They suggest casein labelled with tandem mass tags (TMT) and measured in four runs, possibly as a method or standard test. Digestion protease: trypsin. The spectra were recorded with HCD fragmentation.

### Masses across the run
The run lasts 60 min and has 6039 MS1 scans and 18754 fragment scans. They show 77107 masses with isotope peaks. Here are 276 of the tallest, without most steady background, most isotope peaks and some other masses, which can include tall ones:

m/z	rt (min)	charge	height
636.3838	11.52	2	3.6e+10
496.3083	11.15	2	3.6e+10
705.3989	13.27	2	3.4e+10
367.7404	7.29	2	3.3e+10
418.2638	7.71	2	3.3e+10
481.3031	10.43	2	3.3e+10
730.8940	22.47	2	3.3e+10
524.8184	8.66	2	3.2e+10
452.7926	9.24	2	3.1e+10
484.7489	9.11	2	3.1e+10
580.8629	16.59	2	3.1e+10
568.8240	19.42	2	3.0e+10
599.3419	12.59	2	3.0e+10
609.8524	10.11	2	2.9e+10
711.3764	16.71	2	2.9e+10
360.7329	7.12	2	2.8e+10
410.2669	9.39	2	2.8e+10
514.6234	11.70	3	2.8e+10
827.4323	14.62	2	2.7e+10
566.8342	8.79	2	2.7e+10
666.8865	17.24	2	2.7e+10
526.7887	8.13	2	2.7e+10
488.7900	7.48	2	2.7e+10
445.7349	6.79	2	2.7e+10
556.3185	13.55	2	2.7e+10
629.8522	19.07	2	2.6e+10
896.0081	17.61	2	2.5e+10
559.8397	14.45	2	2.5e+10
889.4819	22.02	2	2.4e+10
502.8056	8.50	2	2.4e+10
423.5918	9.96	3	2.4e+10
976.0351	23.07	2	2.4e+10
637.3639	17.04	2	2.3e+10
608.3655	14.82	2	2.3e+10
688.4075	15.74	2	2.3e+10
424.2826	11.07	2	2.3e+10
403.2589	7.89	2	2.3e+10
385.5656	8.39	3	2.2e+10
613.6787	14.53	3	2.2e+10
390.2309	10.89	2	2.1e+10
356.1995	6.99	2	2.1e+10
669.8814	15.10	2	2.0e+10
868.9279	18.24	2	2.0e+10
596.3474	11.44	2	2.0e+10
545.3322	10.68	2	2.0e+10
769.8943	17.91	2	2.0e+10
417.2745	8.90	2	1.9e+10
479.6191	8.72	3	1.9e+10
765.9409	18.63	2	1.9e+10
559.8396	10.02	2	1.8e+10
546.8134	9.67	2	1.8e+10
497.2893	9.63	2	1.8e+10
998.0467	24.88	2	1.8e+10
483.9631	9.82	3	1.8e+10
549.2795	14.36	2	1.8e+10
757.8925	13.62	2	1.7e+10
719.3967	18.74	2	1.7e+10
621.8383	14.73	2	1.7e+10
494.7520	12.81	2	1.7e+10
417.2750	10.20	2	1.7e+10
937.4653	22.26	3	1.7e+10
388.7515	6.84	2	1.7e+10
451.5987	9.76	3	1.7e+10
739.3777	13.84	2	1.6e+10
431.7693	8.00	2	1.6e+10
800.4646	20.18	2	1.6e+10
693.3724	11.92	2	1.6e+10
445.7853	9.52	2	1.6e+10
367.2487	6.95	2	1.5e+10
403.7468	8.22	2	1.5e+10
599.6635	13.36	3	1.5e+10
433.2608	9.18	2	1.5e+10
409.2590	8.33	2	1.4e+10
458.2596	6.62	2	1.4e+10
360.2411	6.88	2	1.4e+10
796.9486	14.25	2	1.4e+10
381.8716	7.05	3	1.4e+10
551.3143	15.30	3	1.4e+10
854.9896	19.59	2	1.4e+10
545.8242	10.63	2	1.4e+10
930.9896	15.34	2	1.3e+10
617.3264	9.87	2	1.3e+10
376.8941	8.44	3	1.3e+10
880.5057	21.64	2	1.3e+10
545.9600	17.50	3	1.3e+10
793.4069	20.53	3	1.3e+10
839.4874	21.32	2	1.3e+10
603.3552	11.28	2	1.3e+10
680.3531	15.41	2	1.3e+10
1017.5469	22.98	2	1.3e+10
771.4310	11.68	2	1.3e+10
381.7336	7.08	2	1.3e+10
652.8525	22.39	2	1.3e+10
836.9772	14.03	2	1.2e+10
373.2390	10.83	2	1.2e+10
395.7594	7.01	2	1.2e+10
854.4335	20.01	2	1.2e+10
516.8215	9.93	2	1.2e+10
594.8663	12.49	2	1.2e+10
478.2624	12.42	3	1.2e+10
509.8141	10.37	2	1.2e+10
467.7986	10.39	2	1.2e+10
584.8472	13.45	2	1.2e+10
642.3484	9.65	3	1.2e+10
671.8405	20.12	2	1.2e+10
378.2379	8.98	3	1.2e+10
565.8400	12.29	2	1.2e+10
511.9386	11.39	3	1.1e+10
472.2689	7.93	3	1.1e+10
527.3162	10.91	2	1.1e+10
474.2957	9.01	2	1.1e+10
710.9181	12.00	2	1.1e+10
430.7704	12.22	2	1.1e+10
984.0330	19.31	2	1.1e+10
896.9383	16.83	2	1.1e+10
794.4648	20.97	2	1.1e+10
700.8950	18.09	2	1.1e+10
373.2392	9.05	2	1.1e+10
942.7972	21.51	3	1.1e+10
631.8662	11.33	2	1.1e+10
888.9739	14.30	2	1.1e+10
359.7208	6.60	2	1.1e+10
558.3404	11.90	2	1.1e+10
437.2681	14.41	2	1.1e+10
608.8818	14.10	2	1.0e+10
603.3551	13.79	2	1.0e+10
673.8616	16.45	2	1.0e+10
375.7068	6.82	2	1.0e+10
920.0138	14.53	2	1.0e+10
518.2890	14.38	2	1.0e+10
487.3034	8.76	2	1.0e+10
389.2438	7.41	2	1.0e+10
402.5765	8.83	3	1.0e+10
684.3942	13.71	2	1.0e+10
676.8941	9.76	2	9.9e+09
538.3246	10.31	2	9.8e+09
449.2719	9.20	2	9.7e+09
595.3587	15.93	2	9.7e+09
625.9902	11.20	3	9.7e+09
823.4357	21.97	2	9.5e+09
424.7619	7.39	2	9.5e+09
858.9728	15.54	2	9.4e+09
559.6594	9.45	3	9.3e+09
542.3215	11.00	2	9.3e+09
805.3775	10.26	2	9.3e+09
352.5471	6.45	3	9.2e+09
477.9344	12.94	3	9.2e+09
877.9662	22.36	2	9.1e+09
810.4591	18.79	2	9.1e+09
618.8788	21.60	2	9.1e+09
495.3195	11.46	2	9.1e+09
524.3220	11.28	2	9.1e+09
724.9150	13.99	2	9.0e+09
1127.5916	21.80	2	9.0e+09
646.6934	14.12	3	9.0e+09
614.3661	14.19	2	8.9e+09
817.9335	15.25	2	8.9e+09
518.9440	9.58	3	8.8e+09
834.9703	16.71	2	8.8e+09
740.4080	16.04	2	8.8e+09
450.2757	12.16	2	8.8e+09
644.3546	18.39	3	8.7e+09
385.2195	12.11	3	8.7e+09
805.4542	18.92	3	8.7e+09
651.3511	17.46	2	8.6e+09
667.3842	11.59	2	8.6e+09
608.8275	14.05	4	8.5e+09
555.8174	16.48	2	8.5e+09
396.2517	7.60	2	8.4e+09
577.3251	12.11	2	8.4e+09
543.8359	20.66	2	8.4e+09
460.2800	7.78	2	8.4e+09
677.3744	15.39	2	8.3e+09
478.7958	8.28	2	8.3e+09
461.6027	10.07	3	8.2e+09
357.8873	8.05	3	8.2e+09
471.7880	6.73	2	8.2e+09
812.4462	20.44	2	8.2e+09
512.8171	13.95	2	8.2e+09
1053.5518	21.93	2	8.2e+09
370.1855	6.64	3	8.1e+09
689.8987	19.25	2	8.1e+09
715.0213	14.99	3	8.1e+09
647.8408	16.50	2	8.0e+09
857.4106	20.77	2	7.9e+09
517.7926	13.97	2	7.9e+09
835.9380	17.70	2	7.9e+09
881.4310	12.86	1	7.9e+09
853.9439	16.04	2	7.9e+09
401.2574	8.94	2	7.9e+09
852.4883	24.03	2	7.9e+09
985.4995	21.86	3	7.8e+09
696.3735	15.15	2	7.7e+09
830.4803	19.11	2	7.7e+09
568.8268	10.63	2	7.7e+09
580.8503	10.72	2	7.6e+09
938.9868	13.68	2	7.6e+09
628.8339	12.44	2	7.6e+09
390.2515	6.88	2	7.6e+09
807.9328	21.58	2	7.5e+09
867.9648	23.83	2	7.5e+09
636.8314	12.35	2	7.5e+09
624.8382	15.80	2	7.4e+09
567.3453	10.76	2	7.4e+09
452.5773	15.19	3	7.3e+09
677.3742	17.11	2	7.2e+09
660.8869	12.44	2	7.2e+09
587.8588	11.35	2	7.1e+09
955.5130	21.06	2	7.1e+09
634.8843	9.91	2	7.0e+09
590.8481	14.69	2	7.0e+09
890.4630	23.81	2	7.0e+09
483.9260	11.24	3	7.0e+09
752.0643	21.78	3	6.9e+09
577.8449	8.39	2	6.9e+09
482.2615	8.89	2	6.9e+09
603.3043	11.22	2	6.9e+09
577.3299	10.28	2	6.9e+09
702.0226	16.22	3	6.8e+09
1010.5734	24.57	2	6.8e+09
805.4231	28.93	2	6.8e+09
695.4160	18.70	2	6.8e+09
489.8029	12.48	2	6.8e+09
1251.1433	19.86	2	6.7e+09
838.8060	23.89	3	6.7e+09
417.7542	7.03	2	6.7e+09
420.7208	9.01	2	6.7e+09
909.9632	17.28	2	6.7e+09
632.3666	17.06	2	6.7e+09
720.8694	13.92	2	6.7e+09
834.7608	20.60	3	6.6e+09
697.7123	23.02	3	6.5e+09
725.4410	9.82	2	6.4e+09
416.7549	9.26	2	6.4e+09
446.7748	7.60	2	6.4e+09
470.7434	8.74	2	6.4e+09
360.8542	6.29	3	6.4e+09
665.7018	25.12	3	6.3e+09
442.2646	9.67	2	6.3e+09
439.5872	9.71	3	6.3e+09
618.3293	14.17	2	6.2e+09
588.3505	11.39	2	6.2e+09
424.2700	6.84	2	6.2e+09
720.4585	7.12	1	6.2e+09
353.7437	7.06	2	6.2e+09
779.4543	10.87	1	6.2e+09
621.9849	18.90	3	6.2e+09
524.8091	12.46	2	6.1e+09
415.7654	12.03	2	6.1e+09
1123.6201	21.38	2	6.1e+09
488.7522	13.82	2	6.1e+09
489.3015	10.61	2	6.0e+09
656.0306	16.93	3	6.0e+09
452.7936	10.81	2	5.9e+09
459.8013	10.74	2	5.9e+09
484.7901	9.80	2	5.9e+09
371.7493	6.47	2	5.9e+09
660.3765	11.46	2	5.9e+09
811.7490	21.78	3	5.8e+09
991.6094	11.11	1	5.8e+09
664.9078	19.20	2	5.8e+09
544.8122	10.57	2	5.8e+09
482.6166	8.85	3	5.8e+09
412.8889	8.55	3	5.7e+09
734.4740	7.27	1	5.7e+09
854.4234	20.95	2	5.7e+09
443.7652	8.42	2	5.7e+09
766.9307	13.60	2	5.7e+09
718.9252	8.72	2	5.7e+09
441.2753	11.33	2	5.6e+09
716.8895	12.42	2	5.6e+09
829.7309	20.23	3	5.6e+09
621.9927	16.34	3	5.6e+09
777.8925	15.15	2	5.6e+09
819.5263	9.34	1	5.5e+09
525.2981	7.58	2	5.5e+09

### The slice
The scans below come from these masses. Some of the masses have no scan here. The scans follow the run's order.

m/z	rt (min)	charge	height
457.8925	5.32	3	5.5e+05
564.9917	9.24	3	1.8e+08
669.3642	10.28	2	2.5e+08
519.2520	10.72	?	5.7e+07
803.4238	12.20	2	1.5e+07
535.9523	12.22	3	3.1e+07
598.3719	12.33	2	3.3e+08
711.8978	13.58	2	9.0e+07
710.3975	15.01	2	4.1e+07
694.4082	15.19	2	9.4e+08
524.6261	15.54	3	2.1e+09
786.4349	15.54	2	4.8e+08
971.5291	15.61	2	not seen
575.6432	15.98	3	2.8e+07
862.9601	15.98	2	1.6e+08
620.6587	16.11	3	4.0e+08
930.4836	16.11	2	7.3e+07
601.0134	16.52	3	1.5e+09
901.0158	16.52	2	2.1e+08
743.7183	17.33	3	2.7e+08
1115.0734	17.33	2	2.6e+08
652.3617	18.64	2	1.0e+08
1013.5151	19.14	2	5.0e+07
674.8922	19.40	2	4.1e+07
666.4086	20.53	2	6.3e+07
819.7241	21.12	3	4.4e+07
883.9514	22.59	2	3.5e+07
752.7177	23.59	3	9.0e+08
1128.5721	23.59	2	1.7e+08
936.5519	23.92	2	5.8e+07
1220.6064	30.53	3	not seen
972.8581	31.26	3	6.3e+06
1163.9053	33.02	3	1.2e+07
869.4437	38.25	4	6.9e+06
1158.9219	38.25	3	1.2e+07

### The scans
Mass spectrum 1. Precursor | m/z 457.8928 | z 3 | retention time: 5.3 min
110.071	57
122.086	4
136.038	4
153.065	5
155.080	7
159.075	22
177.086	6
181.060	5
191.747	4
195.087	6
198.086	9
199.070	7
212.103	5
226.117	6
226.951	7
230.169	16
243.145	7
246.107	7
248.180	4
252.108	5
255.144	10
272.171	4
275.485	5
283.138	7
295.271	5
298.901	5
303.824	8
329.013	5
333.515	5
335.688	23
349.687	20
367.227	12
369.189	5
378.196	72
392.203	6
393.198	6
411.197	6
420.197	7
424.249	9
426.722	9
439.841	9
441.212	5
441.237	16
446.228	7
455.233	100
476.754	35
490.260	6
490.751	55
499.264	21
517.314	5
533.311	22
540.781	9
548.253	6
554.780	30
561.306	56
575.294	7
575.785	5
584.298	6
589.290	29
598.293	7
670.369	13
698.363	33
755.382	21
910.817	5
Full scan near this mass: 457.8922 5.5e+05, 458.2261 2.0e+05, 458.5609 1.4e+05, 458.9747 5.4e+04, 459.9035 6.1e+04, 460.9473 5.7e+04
Best hit: [TMT6plex]-HGHHGPGAQSAS (99%)
Peak annotations: 455.233 b7 2+, 378.196 b5 2+, 110.071 H immonium, 561.306 b3, 490.751 b8 2+, 698.363 b4, 554.780 b9 2+, 589.290 b10-H2O 2+, 533.311 a3, 159.075 y2-H2O, 755.382 b5, 349.687 b4 2+, 230.169 tag ion, 670.369 a4, 367.227 b1, 426.722 b6 2+, 424.249 b2, 246.107 y3-H2O, 598.293 b10 2+, 446.228 b7-H2O 2+, 155.080 internal-GP, 283.138 internal-GPGA, 177.086 y2, 195.087 internal-GH, 226.117 internal-PGA, 212.103 internal-GPG, 369.189 b5-H2O 2+

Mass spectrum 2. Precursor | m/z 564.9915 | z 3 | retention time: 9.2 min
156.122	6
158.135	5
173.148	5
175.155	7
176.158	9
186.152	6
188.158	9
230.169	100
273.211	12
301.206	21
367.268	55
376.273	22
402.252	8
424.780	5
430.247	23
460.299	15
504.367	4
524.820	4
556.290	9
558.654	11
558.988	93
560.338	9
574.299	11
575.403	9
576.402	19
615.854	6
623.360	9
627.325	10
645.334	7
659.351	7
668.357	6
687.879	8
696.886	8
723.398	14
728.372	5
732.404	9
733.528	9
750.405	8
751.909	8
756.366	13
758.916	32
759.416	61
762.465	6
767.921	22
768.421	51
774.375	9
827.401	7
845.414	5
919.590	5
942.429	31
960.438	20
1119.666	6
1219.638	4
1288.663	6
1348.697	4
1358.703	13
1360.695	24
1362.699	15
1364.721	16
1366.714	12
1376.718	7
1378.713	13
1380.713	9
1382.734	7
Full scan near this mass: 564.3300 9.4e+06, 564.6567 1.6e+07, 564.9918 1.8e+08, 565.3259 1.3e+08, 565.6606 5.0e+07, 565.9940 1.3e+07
Best hit: [TMT6plex]-AEGSP[Oxidation]SEGK[TMT6plex]K[TMT6plex] (60%); else something unlisted (40%)
Peak annotations: 230.169 tag ion, 558.988 precursor-H2O 3+, 367.268 y2 2+, 942.429 b8-H2O, 430.247 b2, 376.273 y1, 301.206 b1, 960.438 b8, 460.299 y4 2+, 756.366 b6-H2O, 273.211 a1, 574.299 b4, 556.290 b4-H2O, 560.338 y6 2+, 774.375 b6, 623.360 y8-H2O 2+, 733.528 y2, 687.879 y9-H2O 2+, 696.886 y9 2+, 402.252 a2, 659.351 b9 2+, 1119.666 y6, 919.590 y4

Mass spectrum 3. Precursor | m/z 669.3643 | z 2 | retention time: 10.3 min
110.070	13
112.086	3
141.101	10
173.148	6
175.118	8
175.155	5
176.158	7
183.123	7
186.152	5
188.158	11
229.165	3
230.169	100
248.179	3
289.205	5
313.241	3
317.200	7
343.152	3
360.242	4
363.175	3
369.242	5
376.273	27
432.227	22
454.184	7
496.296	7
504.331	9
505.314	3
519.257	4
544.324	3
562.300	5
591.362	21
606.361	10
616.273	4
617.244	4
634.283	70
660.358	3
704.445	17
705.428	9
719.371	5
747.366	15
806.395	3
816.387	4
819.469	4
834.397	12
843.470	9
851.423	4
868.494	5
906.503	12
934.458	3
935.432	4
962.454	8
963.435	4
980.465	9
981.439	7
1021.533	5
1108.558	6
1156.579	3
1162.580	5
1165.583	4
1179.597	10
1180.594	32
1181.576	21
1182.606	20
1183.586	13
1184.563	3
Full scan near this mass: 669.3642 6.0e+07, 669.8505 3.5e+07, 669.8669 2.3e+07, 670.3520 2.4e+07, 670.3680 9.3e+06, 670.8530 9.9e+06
Best hit: [TMT6plex]-SDSDISQK[TMT6plex] (99%)
Peak annotations: 230.169 tag ion, 634.283 b4, 376.273 y1, 432.227 b2, 591.362 y3, 704.445 y4, 747.366 b5, 906.503 y6, 834.397 b6, 504.331 y2, 962.454 b7, 317.200 b1, 289.205 a1, 719.371 a5, 1021.533 y7, 816.387 b6-H2O, 519.257 b3, 616.273 b4-H2O, 819.469 y5, 934.458 a7, 660.358 precursor-H2O 2+

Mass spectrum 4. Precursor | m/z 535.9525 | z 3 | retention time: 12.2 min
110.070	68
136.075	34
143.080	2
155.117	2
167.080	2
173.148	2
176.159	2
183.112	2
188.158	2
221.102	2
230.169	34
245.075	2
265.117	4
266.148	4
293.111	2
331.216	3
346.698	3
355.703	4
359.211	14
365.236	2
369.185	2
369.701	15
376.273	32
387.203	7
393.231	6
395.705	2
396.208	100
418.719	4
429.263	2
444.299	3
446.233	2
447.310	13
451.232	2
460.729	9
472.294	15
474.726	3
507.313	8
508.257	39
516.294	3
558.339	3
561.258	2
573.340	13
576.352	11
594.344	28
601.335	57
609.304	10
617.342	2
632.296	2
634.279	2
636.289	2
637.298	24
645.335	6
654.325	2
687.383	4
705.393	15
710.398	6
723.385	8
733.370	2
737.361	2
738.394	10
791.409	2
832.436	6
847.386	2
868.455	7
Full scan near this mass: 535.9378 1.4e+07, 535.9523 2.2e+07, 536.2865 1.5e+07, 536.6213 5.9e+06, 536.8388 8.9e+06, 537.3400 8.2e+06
Best hit: [TMT6plex]-ELEHYEEAK[TMT6plex] (99%)
Peak annotations: 110.070 H immonium, 601.335 b3, 230.169 tag ion, 136.075 Y immonium, 376.273 y1, 472.294 b2, 369.701 b4 2+, 705.393 y4, 359.211 b1, 447.310 y2, 573.340 a3, 576.352 y3, 738.394 b4, 868.455 y5, 710.398 a4, 687.383 y4-H2O, 265.117 internal-YE-CO, 331.216 a1, 558.339 y3-H2O, 444.299 a2, 293.111 internal-YE, 451.232 b5 2+

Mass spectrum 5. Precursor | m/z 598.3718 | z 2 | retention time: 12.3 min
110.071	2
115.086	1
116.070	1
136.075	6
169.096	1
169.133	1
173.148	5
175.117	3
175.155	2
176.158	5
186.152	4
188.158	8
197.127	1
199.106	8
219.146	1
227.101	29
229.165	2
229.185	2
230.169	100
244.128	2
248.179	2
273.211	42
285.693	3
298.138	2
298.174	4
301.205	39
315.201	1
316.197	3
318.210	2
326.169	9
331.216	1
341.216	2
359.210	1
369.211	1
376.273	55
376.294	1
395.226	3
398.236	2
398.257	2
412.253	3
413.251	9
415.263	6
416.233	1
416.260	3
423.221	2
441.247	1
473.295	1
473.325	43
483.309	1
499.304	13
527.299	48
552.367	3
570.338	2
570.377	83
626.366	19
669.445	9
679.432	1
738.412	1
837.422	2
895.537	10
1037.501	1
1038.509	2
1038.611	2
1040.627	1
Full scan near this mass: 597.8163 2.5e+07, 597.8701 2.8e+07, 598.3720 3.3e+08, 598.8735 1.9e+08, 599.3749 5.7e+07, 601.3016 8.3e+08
Best hit: [TMT6plex]-APEVPPK[TMT6plex] (80%); else something unlisted (20%)
Peak annotations: 230.169 tag ion, 570.377 y3, 376.273 y1, 527.299 b3, 473.325 y2, 273.211 a1, 301.205 b1, 227.101 internal-PE, 626.366 b4, 499.304 a3, 895.537 y6, 669.445 y4, 326.169 internal-PEV, 199.106 internal-PE-CO, 552.367 y3-H2O, 398.257 b2, 423.221 internal-PEVP, 169.133 internal-VP-CO, 197.127 internal-VP

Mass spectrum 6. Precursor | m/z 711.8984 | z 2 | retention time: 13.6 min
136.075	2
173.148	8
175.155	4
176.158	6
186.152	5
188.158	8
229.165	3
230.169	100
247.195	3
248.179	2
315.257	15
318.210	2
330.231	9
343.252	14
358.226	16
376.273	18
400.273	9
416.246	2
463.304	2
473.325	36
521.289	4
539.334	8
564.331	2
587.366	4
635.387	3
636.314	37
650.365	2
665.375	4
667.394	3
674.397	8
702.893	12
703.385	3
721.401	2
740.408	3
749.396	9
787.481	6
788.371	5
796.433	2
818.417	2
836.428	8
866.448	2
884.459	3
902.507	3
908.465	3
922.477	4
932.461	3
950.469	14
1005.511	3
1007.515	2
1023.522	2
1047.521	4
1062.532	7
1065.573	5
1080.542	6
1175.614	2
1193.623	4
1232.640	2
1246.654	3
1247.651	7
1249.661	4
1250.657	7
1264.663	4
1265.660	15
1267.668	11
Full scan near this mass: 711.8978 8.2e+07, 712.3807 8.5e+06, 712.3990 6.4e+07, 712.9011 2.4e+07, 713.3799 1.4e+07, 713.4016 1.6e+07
Best hit: [TMT6plex]-QYDISNPK[TMT6plex] (99%)
Peak annotations: 230.169 tag ion, 636.314 b3, 473.325 y2, 376.273 y1, 358.226 b1, 950.469 b6, 702.893 precursor-H2O 2+, 749.396 b4, 330.231 a1, 674.397 y4, 836.428 b5, 787.481 y5, 1065.573 y7, 521.289 b2, 587.366 y3, 922.477 a6, 1047.521 b7, 902.507 y6, 932.461 b6-H2O, 703.385 precursor-NH3 2+, 818.417 b5-H2O, 721.401 a4, 136.075 Y immonium

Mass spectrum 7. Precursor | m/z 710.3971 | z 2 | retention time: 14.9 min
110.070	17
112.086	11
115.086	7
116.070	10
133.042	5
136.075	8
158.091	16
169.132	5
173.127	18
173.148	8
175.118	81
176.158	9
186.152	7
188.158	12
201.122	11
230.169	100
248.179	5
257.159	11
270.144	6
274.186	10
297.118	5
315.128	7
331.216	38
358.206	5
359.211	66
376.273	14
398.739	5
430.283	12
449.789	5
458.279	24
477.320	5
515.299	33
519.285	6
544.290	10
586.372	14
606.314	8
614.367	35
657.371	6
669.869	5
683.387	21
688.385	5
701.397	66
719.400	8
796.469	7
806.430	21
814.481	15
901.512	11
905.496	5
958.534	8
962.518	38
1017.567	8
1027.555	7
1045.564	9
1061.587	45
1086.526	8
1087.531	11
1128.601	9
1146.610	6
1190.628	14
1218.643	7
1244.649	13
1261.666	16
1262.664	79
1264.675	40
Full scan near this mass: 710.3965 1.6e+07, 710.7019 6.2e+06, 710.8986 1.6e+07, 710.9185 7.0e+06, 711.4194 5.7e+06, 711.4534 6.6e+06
Best hit: [TMT6plex]-EVGVSISGSTVR (99%)
Peak annotations: 230.169 tag ion, 175.118 y1, 701.397 b5, 359.211 b1, 1061.587 y11, 962.518 y10, 331.216 a1, 614.367 b4, 515.299 b3, 458.279 b2, 806.430 y8, 683.387 b5-H2O, 173.127 internal-SI-CO, 158.091 y1-NH3, 814.481 b6, 586.372 a4, 430.283 a2, 257.159 y2-NH3, 112.086 R-NH3 immonium, 901.512 b7, 201.122 internal-SI, 274.186 y2, 1045.564 b9, 1128.601 b10-H2O, 1017.567 a9, 606.314 y6, 958.534 b8, 719.400 y7, 796.469 b6-H2O, 1027.555 b9-H2O, 1146.610 b10, 519.285 y5, 905.496 y9, 358.206 y3-NH3

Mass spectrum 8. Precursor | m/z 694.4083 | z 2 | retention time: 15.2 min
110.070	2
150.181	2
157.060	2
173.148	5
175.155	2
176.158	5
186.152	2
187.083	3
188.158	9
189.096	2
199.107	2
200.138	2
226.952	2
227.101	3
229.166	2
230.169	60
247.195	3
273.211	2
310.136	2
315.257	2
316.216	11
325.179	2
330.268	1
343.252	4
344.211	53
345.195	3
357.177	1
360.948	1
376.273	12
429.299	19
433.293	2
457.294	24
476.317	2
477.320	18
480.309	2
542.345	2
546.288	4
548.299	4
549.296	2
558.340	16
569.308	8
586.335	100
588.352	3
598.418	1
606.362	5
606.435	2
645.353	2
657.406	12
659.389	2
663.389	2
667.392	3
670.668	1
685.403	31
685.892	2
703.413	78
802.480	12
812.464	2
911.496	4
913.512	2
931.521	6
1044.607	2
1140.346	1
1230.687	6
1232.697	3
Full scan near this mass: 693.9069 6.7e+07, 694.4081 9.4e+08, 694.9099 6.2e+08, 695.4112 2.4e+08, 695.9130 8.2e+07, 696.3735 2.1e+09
Best hit: [TMT6plex]-NIEVPETK[TMT6plex] (99%)
Peak annotations: 586.335 b3, 703.413 y4, 230.169 tag ion, 344.211 b1, 685.403 b4, 457.294 b2, 429.299 a2, 477.320 y2, 558.340 a3, 376.273 y1, 802.480 y5, 657.406 a4, 316.216 a1, 569.308 b3-NH3, 931.521 y6, 606.362 y3, 911.496 b6, 227.101 internal-PE, 667.392 b4-H2O, 588.352 y3-H2O, 1044.607 y7, 913.512 y6-H2O, 199.107 internal-PE-CO, 685.892 precursor-NH3 2+

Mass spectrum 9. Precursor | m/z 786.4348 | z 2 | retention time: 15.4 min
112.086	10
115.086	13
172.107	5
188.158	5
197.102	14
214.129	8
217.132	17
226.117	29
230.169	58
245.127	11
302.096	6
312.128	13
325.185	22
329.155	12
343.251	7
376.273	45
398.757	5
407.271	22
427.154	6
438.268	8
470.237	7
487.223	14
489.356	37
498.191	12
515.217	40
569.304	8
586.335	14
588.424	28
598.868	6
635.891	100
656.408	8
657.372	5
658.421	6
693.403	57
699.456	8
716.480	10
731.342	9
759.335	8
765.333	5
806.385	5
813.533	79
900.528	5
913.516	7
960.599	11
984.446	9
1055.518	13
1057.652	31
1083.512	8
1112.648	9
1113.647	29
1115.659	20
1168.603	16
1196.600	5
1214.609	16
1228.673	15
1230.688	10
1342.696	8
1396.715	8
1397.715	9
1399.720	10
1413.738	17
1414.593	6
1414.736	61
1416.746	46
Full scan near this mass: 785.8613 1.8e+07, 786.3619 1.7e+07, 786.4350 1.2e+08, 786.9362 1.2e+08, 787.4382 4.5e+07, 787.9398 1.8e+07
Best hit: ADDGRPFPQVIK[TMT6plex] (99%)
Peak annotations: 635.891 y9 2+, 813.533 y5, 230.169 tag ion, 693.403 y10 2+, 376.273 y1, 515.217 b5, 489.356 y2, 1057.652 y7, 226.117 internal-PQ, 588.424 y3, 325.185 internal-PQV, 217.132 internal-PF-CO, 1168.603 a11, 487.223 a5, 1055.518 a10, 329.155 internal-DGR, 498.191 b5-NH3, 960.599 y6, 245.127 internal-PF, 716.480 y4, 112.086 R-NH3 immonium, 984.446 b9, 731.342 a7, 759.335 b7, 1083.512 b10, 214.129 internal-GR, 438.268 internal-PQVI, 699.456 y4-NH3, 569.304 internal-PFPQV, 470.237 internal-PFPQ, 302.096 b3, 598.868 y8-NH3 2+, 1196.600 b11

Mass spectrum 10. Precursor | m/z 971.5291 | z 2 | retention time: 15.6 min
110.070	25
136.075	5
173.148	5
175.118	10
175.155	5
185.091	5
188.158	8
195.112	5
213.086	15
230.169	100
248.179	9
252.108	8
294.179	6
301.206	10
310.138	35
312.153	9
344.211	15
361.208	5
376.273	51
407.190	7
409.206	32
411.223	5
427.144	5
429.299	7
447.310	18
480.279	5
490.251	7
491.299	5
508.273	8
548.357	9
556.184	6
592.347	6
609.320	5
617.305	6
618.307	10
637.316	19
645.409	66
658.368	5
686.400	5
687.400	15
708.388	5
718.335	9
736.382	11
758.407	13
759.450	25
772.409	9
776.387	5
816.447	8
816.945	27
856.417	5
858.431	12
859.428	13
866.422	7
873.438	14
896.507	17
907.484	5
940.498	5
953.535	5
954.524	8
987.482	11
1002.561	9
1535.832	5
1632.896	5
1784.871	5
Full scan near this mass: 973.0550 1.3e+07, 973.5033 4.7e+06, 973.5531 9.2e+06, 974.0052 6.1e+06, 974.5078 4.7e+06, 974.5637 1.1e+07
Best hit: [TMT6plex]-NISNGGPAPEAITDK[TMT6plex] (99%)
Peak annotations: 230.169 tag ion, 376.273 y1, 344.211 b1, 1002.561 y7, 772.409 b6, 429.299 a2, 592.347 y3, 940.498 b8, 658.368 b4, 491.299 y2

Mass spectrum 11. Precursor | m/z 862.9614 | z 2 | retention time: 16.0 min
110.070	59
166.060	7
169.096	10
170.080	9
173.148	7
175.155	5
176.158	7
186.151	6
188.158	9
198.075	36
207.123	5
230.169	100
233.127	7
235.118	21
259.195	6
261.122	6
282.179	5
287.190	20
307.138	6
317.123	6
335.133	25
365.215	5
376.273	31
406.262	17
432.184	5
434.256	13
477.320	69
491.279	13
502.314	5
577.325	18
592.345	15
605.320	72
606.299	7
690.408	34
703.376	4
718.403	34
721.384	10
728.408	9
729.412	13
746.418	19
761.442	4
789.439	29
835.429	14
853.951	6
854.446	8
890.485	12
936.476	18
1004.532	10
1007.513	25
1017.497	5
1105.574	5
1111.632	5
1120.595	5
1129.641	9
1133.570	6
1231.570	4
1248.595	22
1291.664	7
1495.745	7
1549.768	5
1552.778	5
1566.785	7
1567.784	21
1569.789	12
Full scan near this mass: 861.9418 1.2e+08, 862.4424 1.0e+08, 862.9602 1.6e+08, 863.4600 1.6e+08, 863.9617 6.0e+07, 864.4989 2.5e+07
Best hit: [TMT6plex]-GFGNIATNEDTK[TMT6plex] (99%)
Peak annotations: 230.169 tag ion, 605.320 b4, 477.320 y2, 690.408 a5, 718.403 b5, 376.273 y1, 789.439 b6, 1007.513 y7, 1248.595 b10, 287.190 b1, 577.325 a4, 936.476 y6, 406.262 a2, 592.345 y3, 835.429 y5, 491.279 b3, 434.256 b2, 890.485 b7, 721.384 y4, 1004.532 b8, 854.446 precursor-NH3 2+, 1291.664 y10, 1133.570 b9, 259.195 a1, 853.951 precursor-H2O 2+, 1120.595 y8, 1105.574 a9, 761.442 a6, 1231.570 b10-NH3, 703.376 y4-H2O

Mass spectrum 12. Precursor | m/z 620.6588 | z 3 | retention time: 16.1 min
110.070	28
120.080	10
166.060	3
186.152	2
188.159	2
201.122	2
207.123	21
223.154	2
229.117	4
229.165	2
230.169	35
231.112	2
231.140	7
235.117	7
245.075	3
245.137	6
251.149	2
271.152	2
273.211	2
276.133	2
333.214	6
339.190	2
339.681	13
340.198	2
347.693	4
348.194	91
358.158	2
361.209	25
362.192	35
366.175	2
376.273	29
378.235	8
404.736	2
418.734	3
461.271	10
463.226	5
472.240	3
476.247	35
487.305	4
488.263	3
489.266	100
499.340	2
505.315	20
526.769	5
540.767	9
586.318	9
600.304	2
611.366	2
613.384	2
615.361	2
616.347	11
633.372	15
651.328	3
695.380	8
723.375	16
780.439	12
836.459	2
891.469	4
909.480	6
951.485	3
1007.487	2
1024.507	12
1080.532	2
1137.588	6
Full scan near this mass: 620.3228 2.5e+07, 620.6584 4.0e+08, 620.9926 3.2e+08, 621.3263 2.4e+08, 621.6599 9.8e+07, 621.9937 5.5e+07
Best hit: [TMT6plex]-MQPHLDEFQEK[TMT6plex] (99%)
Peak annotations: 489.266 b2, 476.247 b6 2+, 362.192 b4 2+, 230.169 tag ion, 376.273 y1, 110.070 H immonium, 361.209 b1, 207.123 internal-PH-CO, 505.315 y2, 723.375 b4, 633.372 y3, 780.439 y4, 1024.507 y6, 616.347 y3-NH3, 461.271 a2, 120.080 F immonium, 540.767 b7 2+, 586.318 b3, 695.380 a4, 235.117 internal-PH, 909.480 y5, 333.214 a1, 1137.588 y7, 463.226 internal-PHLD, 891.469 y5-H2O, 487.305 y2-H2O, 229.117 internal-LD, 418.734 b5 2+, 245.075 internal-DE, 472.240 b2-NH3, 951.485 b6, 251.149 internal-HL, 615.361 y3-H2O, 201.122 internal-LD-CO, 223.154 internal-HL-CO, 366.175 internal-HLD, 1080.532 b7, 1007.487 y6-NH3, 836.459 b5, 358.158 internal-LDE, 276.133 internal-FQ

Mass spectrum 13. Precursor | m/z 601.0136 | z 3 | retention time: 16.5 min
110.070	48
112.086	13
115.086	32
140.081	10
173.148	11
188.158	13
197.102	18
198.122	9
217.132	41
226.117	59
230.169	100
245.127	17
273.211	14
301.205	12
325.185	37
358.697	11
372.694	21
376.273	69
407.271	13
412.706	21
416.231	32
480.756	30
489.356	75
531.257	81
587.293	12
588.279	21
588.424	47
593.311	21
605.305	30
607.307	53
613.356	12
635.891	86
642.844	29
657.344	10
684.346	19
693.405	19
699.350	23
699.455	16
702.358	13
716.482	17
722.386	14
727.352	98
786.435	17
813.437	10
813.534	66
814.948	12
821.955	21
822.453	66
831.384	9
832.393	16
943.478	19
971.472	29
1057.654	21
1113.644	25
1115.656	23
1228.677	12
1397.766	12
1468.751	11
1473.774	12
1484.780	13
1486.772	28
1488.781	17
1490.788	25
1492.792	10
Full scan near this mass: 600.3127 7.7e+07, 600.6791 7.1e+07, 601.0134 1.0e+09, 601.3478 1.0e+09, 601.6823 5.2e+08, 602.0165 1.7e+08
Against scan 9, this peptide measures about 229.16 Da heavier. Shared peaks include that scan's y1, y2, y3, y4, y5, y7, y9 2+ and y10 2+. Moved by the same mass: scan 9's b3 to 531.257.
Best hit: [TMT6plex]-ADDGRPFPQVIK[TMT6plex] (99%)
Peak annotations: 230.169 tag ion, 727.352 b5-NH3, 635.891 y9 2+, 531.257 b3, 489.356 y2, 376.273 y1, 813.534 y5, 226.117 internal-PQ, 607.307 b9 2+, 588.424 y3, 217.132 internal-PF-CO, 325.185 internal-PQV, 416.231 b2, 971.472 b7-NH3, 412.706 b6-NH3 2+, 1057.654 y7, 588.279 b4, 372.694 b5 2+, 693.405 y10 2+, 716.482 y4, 245.127 internal-PF, 699.455 y4-NH3, 273.211 a1, 407.271 y5 2+, 112.086 R-NH3 immonium, 301.205 b1, 198.122 internal-PQ-CO

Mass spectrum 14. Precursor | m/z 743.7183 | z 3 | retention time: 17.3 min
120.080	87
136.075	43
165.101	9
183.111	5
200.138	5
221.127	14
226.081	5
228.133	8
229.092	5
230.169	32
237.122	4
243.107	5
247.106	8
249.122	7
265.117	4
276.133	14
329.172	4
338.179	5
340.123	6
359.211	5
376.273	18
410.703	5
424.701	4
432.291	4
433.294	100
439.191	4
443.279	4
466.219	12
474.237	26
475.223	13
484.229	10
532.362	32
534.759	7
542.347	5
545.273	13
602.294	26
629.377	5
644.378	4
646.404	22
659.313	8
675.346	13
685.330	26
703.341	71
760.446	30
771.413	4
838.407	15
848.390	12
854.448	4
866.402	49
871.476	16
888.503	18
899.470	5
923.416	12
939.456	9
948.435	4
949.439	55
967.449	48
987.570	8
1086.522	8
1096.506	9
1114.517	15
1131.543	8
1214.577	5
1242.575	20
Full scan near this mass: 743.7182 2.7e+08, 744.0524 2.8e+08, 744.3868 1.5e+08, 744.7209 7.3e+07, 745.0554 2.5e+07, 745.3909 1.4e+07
Best hit: [TMT6plex]-EDAGTYTFQVQNNVGK[TMT6plex] (99%)
Peak annotations: 433.294 y2, 120.080 F immonium, 703.341 b5, 949.439 b7-H2O, 866.402 b6, 967.449 b7, 136.075 Y immonium, 230.169 tag ion, 532.362 y3, 760.446 y5, 602.294 b4, 474.237 b2, 685.330 b5-H2O, 646.404 y4, 1242.575 b9, 888.503 y6, 376.273 y1, 871.476 y6-NH3, 1114.517 b8, 838.407 a6, 221.127 internal-TF-CO, 276.133 internal-FQ, 675.346 a5, 545.273 b3, 848.390 b6-H2O, 939.456 a7, 1096.506 b8-H2O, 1086.522 a8, 247.106 internal-TY-H2O, 987.570 y7, 228.133 internal-QV, 249.122 internal-TF, 229.092 internal-NN, 359.211 b1, 200.138 internal-QV-CO, 629.377 y4-NH3, 243.107 internal-QN, 1214.577 a9, 237.122 internal-TY-CO, 265.117 internal-TY

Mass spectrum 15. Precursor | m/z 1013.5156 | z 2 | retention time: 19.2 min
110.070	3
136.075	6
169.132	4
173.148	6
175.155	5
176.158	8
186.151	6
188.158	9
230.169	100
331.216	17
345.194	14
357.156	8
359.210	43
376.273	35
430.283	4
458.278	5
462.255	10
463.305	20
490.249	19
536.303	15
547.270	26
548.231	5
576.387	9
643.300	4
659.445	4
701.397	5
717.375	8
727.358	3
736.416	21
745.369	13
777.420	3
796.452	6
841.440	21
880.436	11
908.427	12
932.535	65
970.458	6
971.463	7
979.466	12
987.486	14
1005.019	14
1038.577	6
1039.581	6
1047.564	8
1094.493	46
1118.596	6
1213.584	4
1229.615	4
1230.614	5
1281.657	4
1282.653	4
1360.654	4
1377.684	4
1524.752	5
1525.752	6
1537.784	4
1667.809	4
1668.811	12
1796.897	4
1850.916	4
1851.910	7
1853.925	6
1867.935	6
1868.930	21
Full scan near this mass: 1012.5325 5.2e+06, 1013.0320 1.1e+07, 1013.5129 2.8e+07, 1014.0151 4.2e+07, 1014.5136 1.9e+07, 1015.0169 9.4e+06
Best hit: [TMT6plex]-EMGPTYADPVC[Carbamidomethyl]LSK[TMT6plex] (99%)
Peak annotations: 230.169 tag ion, 932.535 y6, 1094.493 b8, 359.210 b1, 376.273 y1, 547.270 b3, 736.416 y4, 463.305 y2, 490.249 b2, 331.216 a1, 745.369 b5, 979.466 b7, 908.427 b6, 880.436 a6, 462.255 a2, 576.387 y3, 1047.564 y7, 357.156 internal-PVC[Carbamidomethyl], 717.375 a5, 136.075 Y immonium, 1118.596 y8, 548.231 internal-PTYAD, 1282.653 y9 13C, 1667.809 y13, 1281.657 y9, 727.358 b5-H2O

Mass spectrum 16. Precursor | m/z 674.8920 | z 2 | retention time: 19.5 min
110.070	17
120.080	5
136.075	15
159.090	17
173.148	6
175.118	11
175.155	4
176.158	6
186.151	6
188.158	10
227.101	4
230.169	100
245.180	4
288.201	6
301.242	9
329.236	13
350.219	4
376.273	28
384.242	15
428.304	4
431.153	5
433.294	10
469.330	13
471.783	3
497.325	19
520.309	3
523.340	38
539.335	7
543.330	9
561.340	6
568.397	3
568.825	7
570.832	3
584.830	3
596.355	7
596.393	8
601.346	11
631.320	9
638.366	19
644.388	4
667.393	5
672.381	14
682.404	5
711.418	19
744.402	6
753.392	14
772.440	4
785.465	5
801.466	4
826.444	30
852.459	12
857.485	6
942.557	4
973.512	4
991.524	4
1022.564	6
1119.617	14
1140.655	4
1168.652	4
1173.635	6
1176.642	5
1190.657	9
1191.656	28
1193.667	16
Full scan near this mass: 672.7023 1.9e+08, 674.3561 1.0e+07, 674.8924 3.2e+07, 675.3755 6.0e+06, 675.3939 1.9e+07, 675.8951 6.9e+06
Best hit: [TMT6plex]-PGLVDDFK[TMT6plex] (99%)
Peak annotations: 230.169 tag ion, 523.340 y2, 826.444 b6, 376.273 y1, 711.418 b5, 497.325 b3, 638.366 y3, 384.242 b2, 753.392 y4, 469.330 a3, 852.459 y5, 596.393 b4, 1022.564 y7, 120.080 F immonium, 973.512 b7, 568.397 a4

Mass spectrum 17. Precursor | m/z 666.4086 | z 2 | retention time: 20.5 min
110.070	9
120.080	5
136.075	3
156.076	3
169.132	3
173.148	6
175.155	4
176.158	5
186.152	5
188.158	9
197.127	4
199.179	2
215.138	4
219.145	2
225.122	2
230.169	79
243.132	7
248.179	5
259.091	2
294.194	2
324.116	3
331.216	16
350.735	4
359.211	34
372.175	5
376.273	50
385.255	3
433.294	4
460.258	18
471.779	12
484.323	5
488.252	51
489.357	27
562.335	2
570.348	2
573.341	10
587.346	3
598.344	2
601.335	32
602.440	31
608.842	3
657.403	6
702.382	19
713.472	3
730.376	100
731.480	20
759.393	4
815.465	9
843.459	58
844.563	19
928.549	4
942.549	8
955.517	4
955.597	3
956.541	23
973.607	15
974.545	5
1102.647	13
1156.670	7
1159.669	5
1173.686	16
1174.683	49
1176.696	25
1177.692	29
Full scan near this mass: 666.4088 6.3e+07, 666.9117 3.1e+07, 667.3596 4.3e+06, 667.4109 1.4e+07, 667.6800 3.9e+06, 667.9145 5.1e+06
Best hit: [TMT6plex]-Q[Deamidated]EIEILK[TMT6plex] (70%); else [TMT6plex]-EELELLK[TMT6plex] (30%)
The evidence is split between these peptides.
Peak annotations for the leading candidate: 730.376 b4, 230.169 tag ion, 843.459 b5, 488.252 b2, 376.273 y1, 359.211 b1, 601.335 b3, 602.440 y3, 489.357 y2, 956.541 b6, 731.480 y4, 702.382 a4, 844.563 y5, 460.258 a2, 331.216 a1, 973.607 y6, 573.341 a3, 815.465 a5, 243.132 internal-EI, 657.403 precursor-H2O 2+, 372.175 internal-EIE, 215.138 internal-EI-CO, 928.549 a6, 713.472 y4-H2O, 955.597 y6-H2O, 225.122 internal-EI-H2O

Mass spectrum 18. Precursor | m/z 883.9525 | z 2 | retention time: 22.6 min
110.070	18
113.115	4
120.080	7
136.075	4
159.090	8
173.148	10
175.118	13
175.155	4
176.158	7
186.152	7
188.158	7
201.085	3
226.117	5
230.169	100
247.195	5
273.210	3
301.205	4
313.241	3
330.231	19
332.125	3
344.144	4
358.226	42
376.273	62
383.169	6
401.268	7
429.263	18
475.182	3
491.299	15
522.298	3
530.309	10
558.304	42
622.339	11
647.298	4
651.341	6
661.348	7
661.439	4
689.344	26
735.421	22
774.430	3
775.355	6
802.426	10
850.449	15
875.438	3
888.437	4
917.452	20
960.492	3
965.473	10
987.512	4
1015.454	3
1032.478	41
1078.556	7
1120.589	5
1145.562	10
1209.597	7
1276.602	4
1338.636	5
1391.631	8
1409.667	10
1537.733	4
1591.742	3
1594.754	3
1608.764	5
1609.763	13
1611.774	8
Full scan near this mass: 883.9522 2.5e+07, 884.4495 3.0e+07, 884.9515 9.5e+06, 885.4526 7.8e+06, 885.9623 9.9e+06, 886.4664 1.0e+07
Best hit: [TMT6plex]-QAEMLDDLMDK[TMT6plex] (99%)
Peak annotations: 230.169 tag ion, 376.273 y1, 558.304 b3, 358.226 b1, 1032.478 b7, 689.344 b4, 735.421 y4, 917.452 b6, 330.231 a1, 429.263 b2, 850.449 y5, 491.299 y2, 622.339 y3, 1409.667 y10, 802.426 b5, 530.309 a3, 965.473 y6, 1145.562 b8, 1391.631 b10, 1078.556 y7, 661.348 a4, 1209.597 y8, 401.268 a2, 1338.636 y9, 1276.602 b9, 344.144 internal-LDD, 332.125 internal-AEM, 201.085 internal-AE, 774.430 a5, 1015.454 b7-NH3, 475.182 internal-MLDD, 875.438 precursor-NH3 2+

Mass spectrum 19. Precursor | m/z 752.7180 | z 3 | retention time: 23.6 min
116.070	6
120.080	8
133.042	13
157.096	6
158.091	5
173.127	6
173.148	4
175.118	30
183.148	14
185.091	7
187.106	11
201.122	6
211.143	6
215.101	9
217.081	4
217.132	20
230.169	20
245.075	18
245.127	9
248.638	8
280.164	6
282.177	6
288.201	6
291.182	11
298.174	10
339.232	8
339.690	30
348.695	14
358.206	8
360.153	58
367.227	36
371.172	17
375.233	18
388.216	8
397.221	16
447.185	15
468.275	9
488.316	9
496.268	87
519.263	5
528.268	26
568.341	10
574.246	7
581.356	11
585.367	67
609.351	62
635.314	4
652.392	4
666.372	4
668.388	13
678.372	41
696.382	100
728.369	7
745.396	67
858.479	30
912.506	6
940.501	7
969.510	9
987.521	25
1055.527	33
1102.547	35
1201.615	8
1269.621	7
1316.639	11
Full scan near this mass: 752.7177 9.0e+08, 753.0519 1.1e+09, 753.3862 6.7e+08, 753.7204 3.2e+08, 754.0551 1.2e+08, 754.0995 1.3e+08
Best hit: [TMT6plex]-HEISPFDVDEIC[Carbamidomethyl]PISLR (99%)
Peak annotations: 696.382 b4, 496.268 b2, 745.396 y6, 585.367 y5, 609.351 b3, 360.153 internal-PFD, 678.372 b4-H2O, 367.227 b1, 1102.547 y9, 1055.527 b7, 175.118 y1, 339.690 b4-H2O 2+, 858.479 y7, 528.268 b7 2+, 987.521 y8, 217.132 internal-PF-CO, 230.169 tag ion, 375.233 y3, 245.075 internal-DE, 371.172 internal-IC[Carbamidomethyl]P, 397.221 b5 2+, 447.185 internal-SPFD, 348.695 b4 2+, 183.148 internal-PI-CO, 668.388 a4, 133.042 C(cam) immonium, 581.356 a3, 187.106 internal-DV-CO, 1316.639 y11, 298.174 internal-ISP, 568.341 y5-NH3, 245.127 internal-PF, 215.101 internal-DV, 969.510 y8-H2O, 468.275 a2, 488.316 y4, 388.216 b5-H2O 2+, 120.080 F immonium, 339.232 a1, 358.206 y3-NH3, 1201.615 y10, 248.638 b2 2+, 185.091 internal-SP, 574.246 internal-PFDVD, 728.369 y6-NH3, 1269.621 b9, 940.501 b6, 288.201 y2, 157.096 internal-SP-CO, 912.506 a6, 201.122 internal-IS, 280.164 internal-ISP-H2O, 211.143 internal-PI, 173.127 internal-IS-CO, 158.091 y1-NH3, 519.263 b7-H2O 2+, 635.314 b9 2+, 217.081 internal-DE-CO

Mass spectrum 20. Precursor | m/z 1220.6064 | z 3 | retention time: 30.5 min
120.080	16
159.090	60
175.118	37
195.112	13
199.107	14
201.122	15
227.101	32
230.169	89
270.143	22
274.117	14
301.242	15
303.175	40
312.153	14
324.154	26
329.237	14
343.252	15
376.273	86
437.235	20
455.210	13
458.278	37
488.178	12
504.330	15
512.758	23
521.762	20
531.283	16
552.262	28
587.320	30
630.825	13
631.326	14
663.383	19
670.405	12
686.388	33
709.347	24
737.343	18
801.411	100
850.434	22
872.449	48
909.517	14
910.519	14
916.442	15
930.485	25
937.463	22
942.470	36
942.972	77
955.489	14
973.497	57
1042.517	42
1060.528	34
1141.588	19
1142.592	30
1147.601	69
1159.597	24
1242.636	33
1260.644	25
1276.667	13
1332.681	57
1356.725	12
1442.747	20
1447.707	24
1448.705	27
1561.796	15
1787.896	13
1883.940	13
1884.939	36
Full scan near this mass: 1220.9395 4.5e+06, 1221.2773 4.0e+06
Best hit: [TMT6plex]-IDEVDATSVTISWEPPELDGGAPLSGYVVEQR isolated at M+1 (99%)
Peak annotations: 801.411 b5, 230.169 tag ion, 942.972 y18 2+ 13C, 1147.601 y10, 159.090 W immonium, 973.497 b7, 1332.681 y13, 872.449 b6, 1042.517 b8-H2O, 303.175 y2, 175.118 y1, 458.278 b2, 942.470 y18 2+, 1884.939 y18 13C, 1060.528 b8, 1242.636 b10-H2O, 686.388 b4, 227.101 internal-EP, 1142.592 b9-H2O 13C, 587.320 b3, 552.262 internal-PPELD, 1448.705 y14 13C, 324.154 internal-EPP, 1260.644 b10, 1447.707 y14, 1159.597 b9, 850.434 y7, 937.463 y8, 437.235 internal-PPEL, 1442.747 b12-H2O, 1141.588 b9-H2O, 531.283 y4, 201.122 internal-VT, 343.252 b1, 955.489 b7-H2O, 274.117 internal-SW, 199.107 internal-EP-CO, 1883.940 y18, 195.112 internal-PP, 455.210 internal-PELD

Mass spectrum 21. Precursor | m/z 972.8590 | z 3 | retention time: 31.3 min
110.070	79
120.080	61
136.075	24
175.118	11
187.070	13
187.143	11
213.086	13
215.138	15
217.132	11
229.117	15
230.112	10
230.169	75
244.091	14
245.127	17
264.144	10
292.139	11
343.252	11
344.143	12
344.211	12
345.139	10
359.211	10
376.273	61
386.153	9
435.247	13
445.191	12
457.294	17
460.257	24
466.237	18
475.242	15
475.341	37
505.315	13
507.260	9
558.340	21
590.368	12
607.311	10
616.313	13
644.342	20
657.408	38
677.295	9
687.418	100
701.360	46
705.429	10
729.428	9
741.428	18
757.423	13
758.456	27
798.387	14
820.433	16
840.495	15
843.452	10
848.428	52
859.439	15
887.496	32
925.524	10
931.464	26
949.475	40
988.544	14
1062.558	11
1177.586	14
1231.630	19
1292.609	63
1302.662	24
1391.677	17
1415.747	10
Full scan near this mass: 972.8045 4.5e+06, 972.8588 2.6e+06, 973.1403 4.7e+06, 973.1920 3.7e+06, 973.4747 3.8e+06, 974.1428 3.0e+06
Best hit: [TMT6plex]-NLTVTETQDAIFSVELTHPDVK[TMT6plex] isolated at M+1 (99%)
Peak annotations: 687.418 y4, 110.070 H immonium, 230.169 tag ion, 376.273 y1, 120.080 F immonium, 657.408 b4, 475.341 y2, 887.496 b6, 758.456 b5, 1302.662 b10, 558.340 b3, 1231.630 b9, 741.428 b5-NH3, 457.294 b2, 820.433 y20 3+, 215.138 internal-LT, 229.117 internal-VE, 988.544 b7, 244.091 internal-QD, 213.086 internal-PD, 187.070 internal-DA, 344.211 b1, 590.368 y3, 187.143 internal-LT-CO, 345.139 internal-TQD, 1415.747 b11, 925.524 y6, 230.112 internal-TQ

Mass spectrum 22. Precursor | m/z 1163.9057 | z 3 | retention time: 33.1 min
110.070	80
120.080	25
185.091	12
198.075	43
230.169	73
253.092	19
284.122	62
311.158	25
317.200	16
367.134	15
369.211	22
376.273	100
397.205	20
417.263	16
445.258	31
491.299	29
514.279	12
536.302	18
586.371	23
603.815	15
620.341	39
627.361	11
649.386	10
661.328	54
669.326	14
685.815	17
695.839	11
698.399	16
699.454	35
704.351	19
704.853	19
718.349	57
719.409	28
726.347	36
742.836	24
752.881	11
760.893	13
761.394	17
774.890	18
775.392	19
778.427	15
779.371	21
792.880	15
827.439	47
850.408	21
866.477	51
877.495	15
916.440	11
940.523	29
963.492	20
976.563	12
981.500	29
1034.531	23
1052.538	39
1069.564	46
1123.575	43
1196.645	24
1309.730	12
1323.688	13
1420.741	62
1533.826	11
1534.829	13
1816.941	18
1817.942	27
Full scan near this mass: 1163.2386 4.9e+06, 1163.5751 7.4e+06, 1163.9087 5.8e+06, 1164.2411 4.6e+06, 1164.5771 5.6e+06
Best hit: [TMT6plex]-TLAALPDQDSFYDVTDAFEQQGMEALVQR isolated at M+2 (55%); else [TMT6plex]-VC[Carbamidomethyl]EAC[Carbamidomethyl]K[TMT6plex]TK[TMT6plex]NEDDNDIMETLC[Carbamidomethyl]K[TMT6plex] (15%); else something unlisted (30%)
The evidence is split between these peptides.
Peak annotations for the leading candidate: 230.169 tag ion, 718.349 y12 2+, 699.454 b5, 120.080 F immonium, 586.371 b4

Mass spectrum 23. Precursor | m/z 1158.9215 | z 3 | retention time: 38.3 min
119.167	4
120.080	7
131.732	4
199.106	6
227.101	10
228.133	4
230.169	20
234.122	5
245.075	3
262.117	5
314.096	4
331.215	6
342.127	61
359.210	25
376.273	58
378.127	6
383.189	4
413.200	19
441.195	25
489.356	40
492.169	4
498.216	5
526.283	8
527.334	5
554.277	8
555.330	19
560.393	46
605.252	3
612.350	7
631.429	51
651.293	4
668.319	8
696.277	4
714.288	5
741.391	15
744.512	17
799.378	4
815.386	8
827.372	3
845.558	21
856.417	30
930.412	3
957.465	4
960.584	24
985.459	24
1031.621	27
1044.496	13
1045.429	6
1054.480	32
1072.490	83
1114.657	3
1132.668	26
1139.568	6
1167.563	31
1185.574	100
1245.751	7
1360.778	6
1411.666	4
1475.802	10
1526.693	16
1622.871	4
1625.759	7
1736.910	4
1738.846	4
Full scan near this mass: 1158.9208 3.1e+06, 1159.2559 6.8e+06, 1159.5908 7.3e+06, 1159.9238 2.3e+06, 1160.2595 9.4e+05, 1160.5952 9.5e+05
Best hit: [TMT6plex]-EPVGEDESIPEDVLNFDDLTADTLAALK[TMT6plex] (99%)
Peak annotations: 1185.574 b9, 1072.490 b8, 342.127 internal-PED, 376.273 y1, 631.429 y4, 560.393 y3, 489.356 y2, 1054.480 b8-H2O, 1167.563 b9-H2O, 856.417 b6, 1031.621 y8, 1132.668 y9, 359.210 b1, 441.195 internal-PEDV, 960.584 y7, 985.459 b7, 845.558 y6, 230.169 tag ion, 555.330 b3, 744.512 y5, 1526.693 b12, 741.391 b5, 1044.496 a8, 227.101 internal-PE, 1475.802 y12, 554.277 internal-PEDVL, 668.319 internal-PEDVLN, 1625.759 b13, 612.350 b4, 1245.751 y10, 120.080 F immonium, 1360.778 y11, 199.106 internal-PE-CO, 378.127 internal-FDD, 331.215 a1, 262.117 internal-NF, 234.122 internal-NF-CO, 527.334 a3, 498.216 internal-PVGED, 1738.846 b14, 228.133 internal-LN, 492.169 internal-NFDD, 957.465 a7, 1411.666 b11, 1736.910 y14, 383.189 internal-PVGE, 1622.871 y13, 1114.657 y9-H2O, 245.075 internal-ED

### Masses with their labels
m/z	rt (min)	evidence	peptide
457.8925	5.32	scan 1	[TMT6plex]-HGHHGPGAQSAS
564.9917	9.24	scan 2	[TMT6plex]-AEGSP[Oxidation]SEGK[TMT6plex]K[TMT6plex] (uncertain)
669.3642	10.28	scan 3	[TMT6plex]-SDSDISQK[TMT6plex]
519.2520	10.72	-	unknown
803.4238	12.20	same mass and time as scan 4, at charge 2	[TMT6plex]-ELEHYEEAK[TMT6plex]
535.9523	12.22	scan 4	[TMT6plex]-ELEHYEEAK[TMT6plex]
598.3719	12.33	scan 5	[TMT6plex]-APEVPPK[TMT6plex] (uncertain)
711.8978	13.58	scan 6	[TMT6plex]-QYDISNPK[TMT6plex]
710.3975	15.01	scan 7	[TMT6plex]-EVGVSISGSTVR
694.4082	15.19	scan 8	[TMT6plex]-NIEVPETK[TMT6plex]
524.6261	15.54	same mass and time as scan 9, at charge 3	ADDGRPFPQVIK[TMT6plex]
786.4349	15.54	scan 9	ADDGRPFPQVIK[TMT6plex]
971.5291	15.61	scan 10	[TMT6plex]-NISNGGPAPEAITDK[TMT6plex]
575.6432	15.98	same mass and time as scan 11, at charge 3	[TMT6plex]-GFGNIATNEDTK[TMT6plex]
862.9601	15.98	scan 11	[TMT6plex]-GFGNIATNEDTK[TMT6plex]
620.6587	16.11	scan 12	[TMT6plex]-MQPHLDEFQEK[TMT6plex]
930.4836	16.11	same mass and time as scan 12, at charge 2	[TMT6plex]-MQPHLDEFQEK[TMT6plex]
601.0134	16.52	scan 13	[TMT6plex]-ADDGRPFPQVIK[TMT6plex]
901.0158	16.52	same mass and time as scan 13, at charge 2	[TMT6plex]-ADDGRPFPQVIK[TMT6plex]
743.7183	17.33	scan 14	[TMT6plex]-EDAGTYTFQVQNNVGK[TMT6plex]
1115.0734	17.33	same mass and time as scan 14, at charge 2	[TMT6plex]-EDAGTYTFQVQNNVGK[TMT6plex]
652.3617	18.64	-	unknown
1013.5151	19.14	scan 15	[TMT6plex]-EMGPTYADPVC[Carbamidomethyl]LSK[TMT6plex]
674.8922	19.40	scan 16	[TMT6plex]-PGLVDDFK[TMT6plex]
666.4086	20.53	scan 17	[TMT6plex]-Q[Deamidated]EIEILK[TMT6plex] (uncertain)
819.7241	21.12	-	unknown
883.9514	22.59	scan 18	[TMT6plex]-QAEMLDDLMDK[TMT6plex]
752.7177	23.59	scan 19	[TMT6plex]-HEISPFDVDEIC[Carbamidomethyl]PISLR
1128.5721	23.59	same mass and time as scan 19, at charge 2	[TMT6plex]-HEISPFDVDEIC[Carbamidomethyl]PISLR
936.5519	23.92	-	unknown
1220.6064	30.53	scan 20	[TMT6plex]-IDEVDATSVTISWEPPELDGGAPLSGYVVEQR isolated at M+1
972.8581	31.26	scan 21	[TMT6plex]-NLTVTETQDAIFSVELTHPDVK[TMT6plex] isolated at M+1
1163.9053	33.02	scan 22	[TMT6plex]-TLAALPDQDSFYDVTDAFEQQGMEALVQR isolated at M+2 (uncertain)
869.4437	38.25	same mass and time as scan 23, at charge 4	[TMT6plex]-EPVGEDESIPEDVLNFDDLTADTLAALK[TMT6plex]
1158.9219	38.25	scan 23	[TMT6plex]-EPVGEDESIPEDVLNFDDLTADTLAALK[TMT6plex]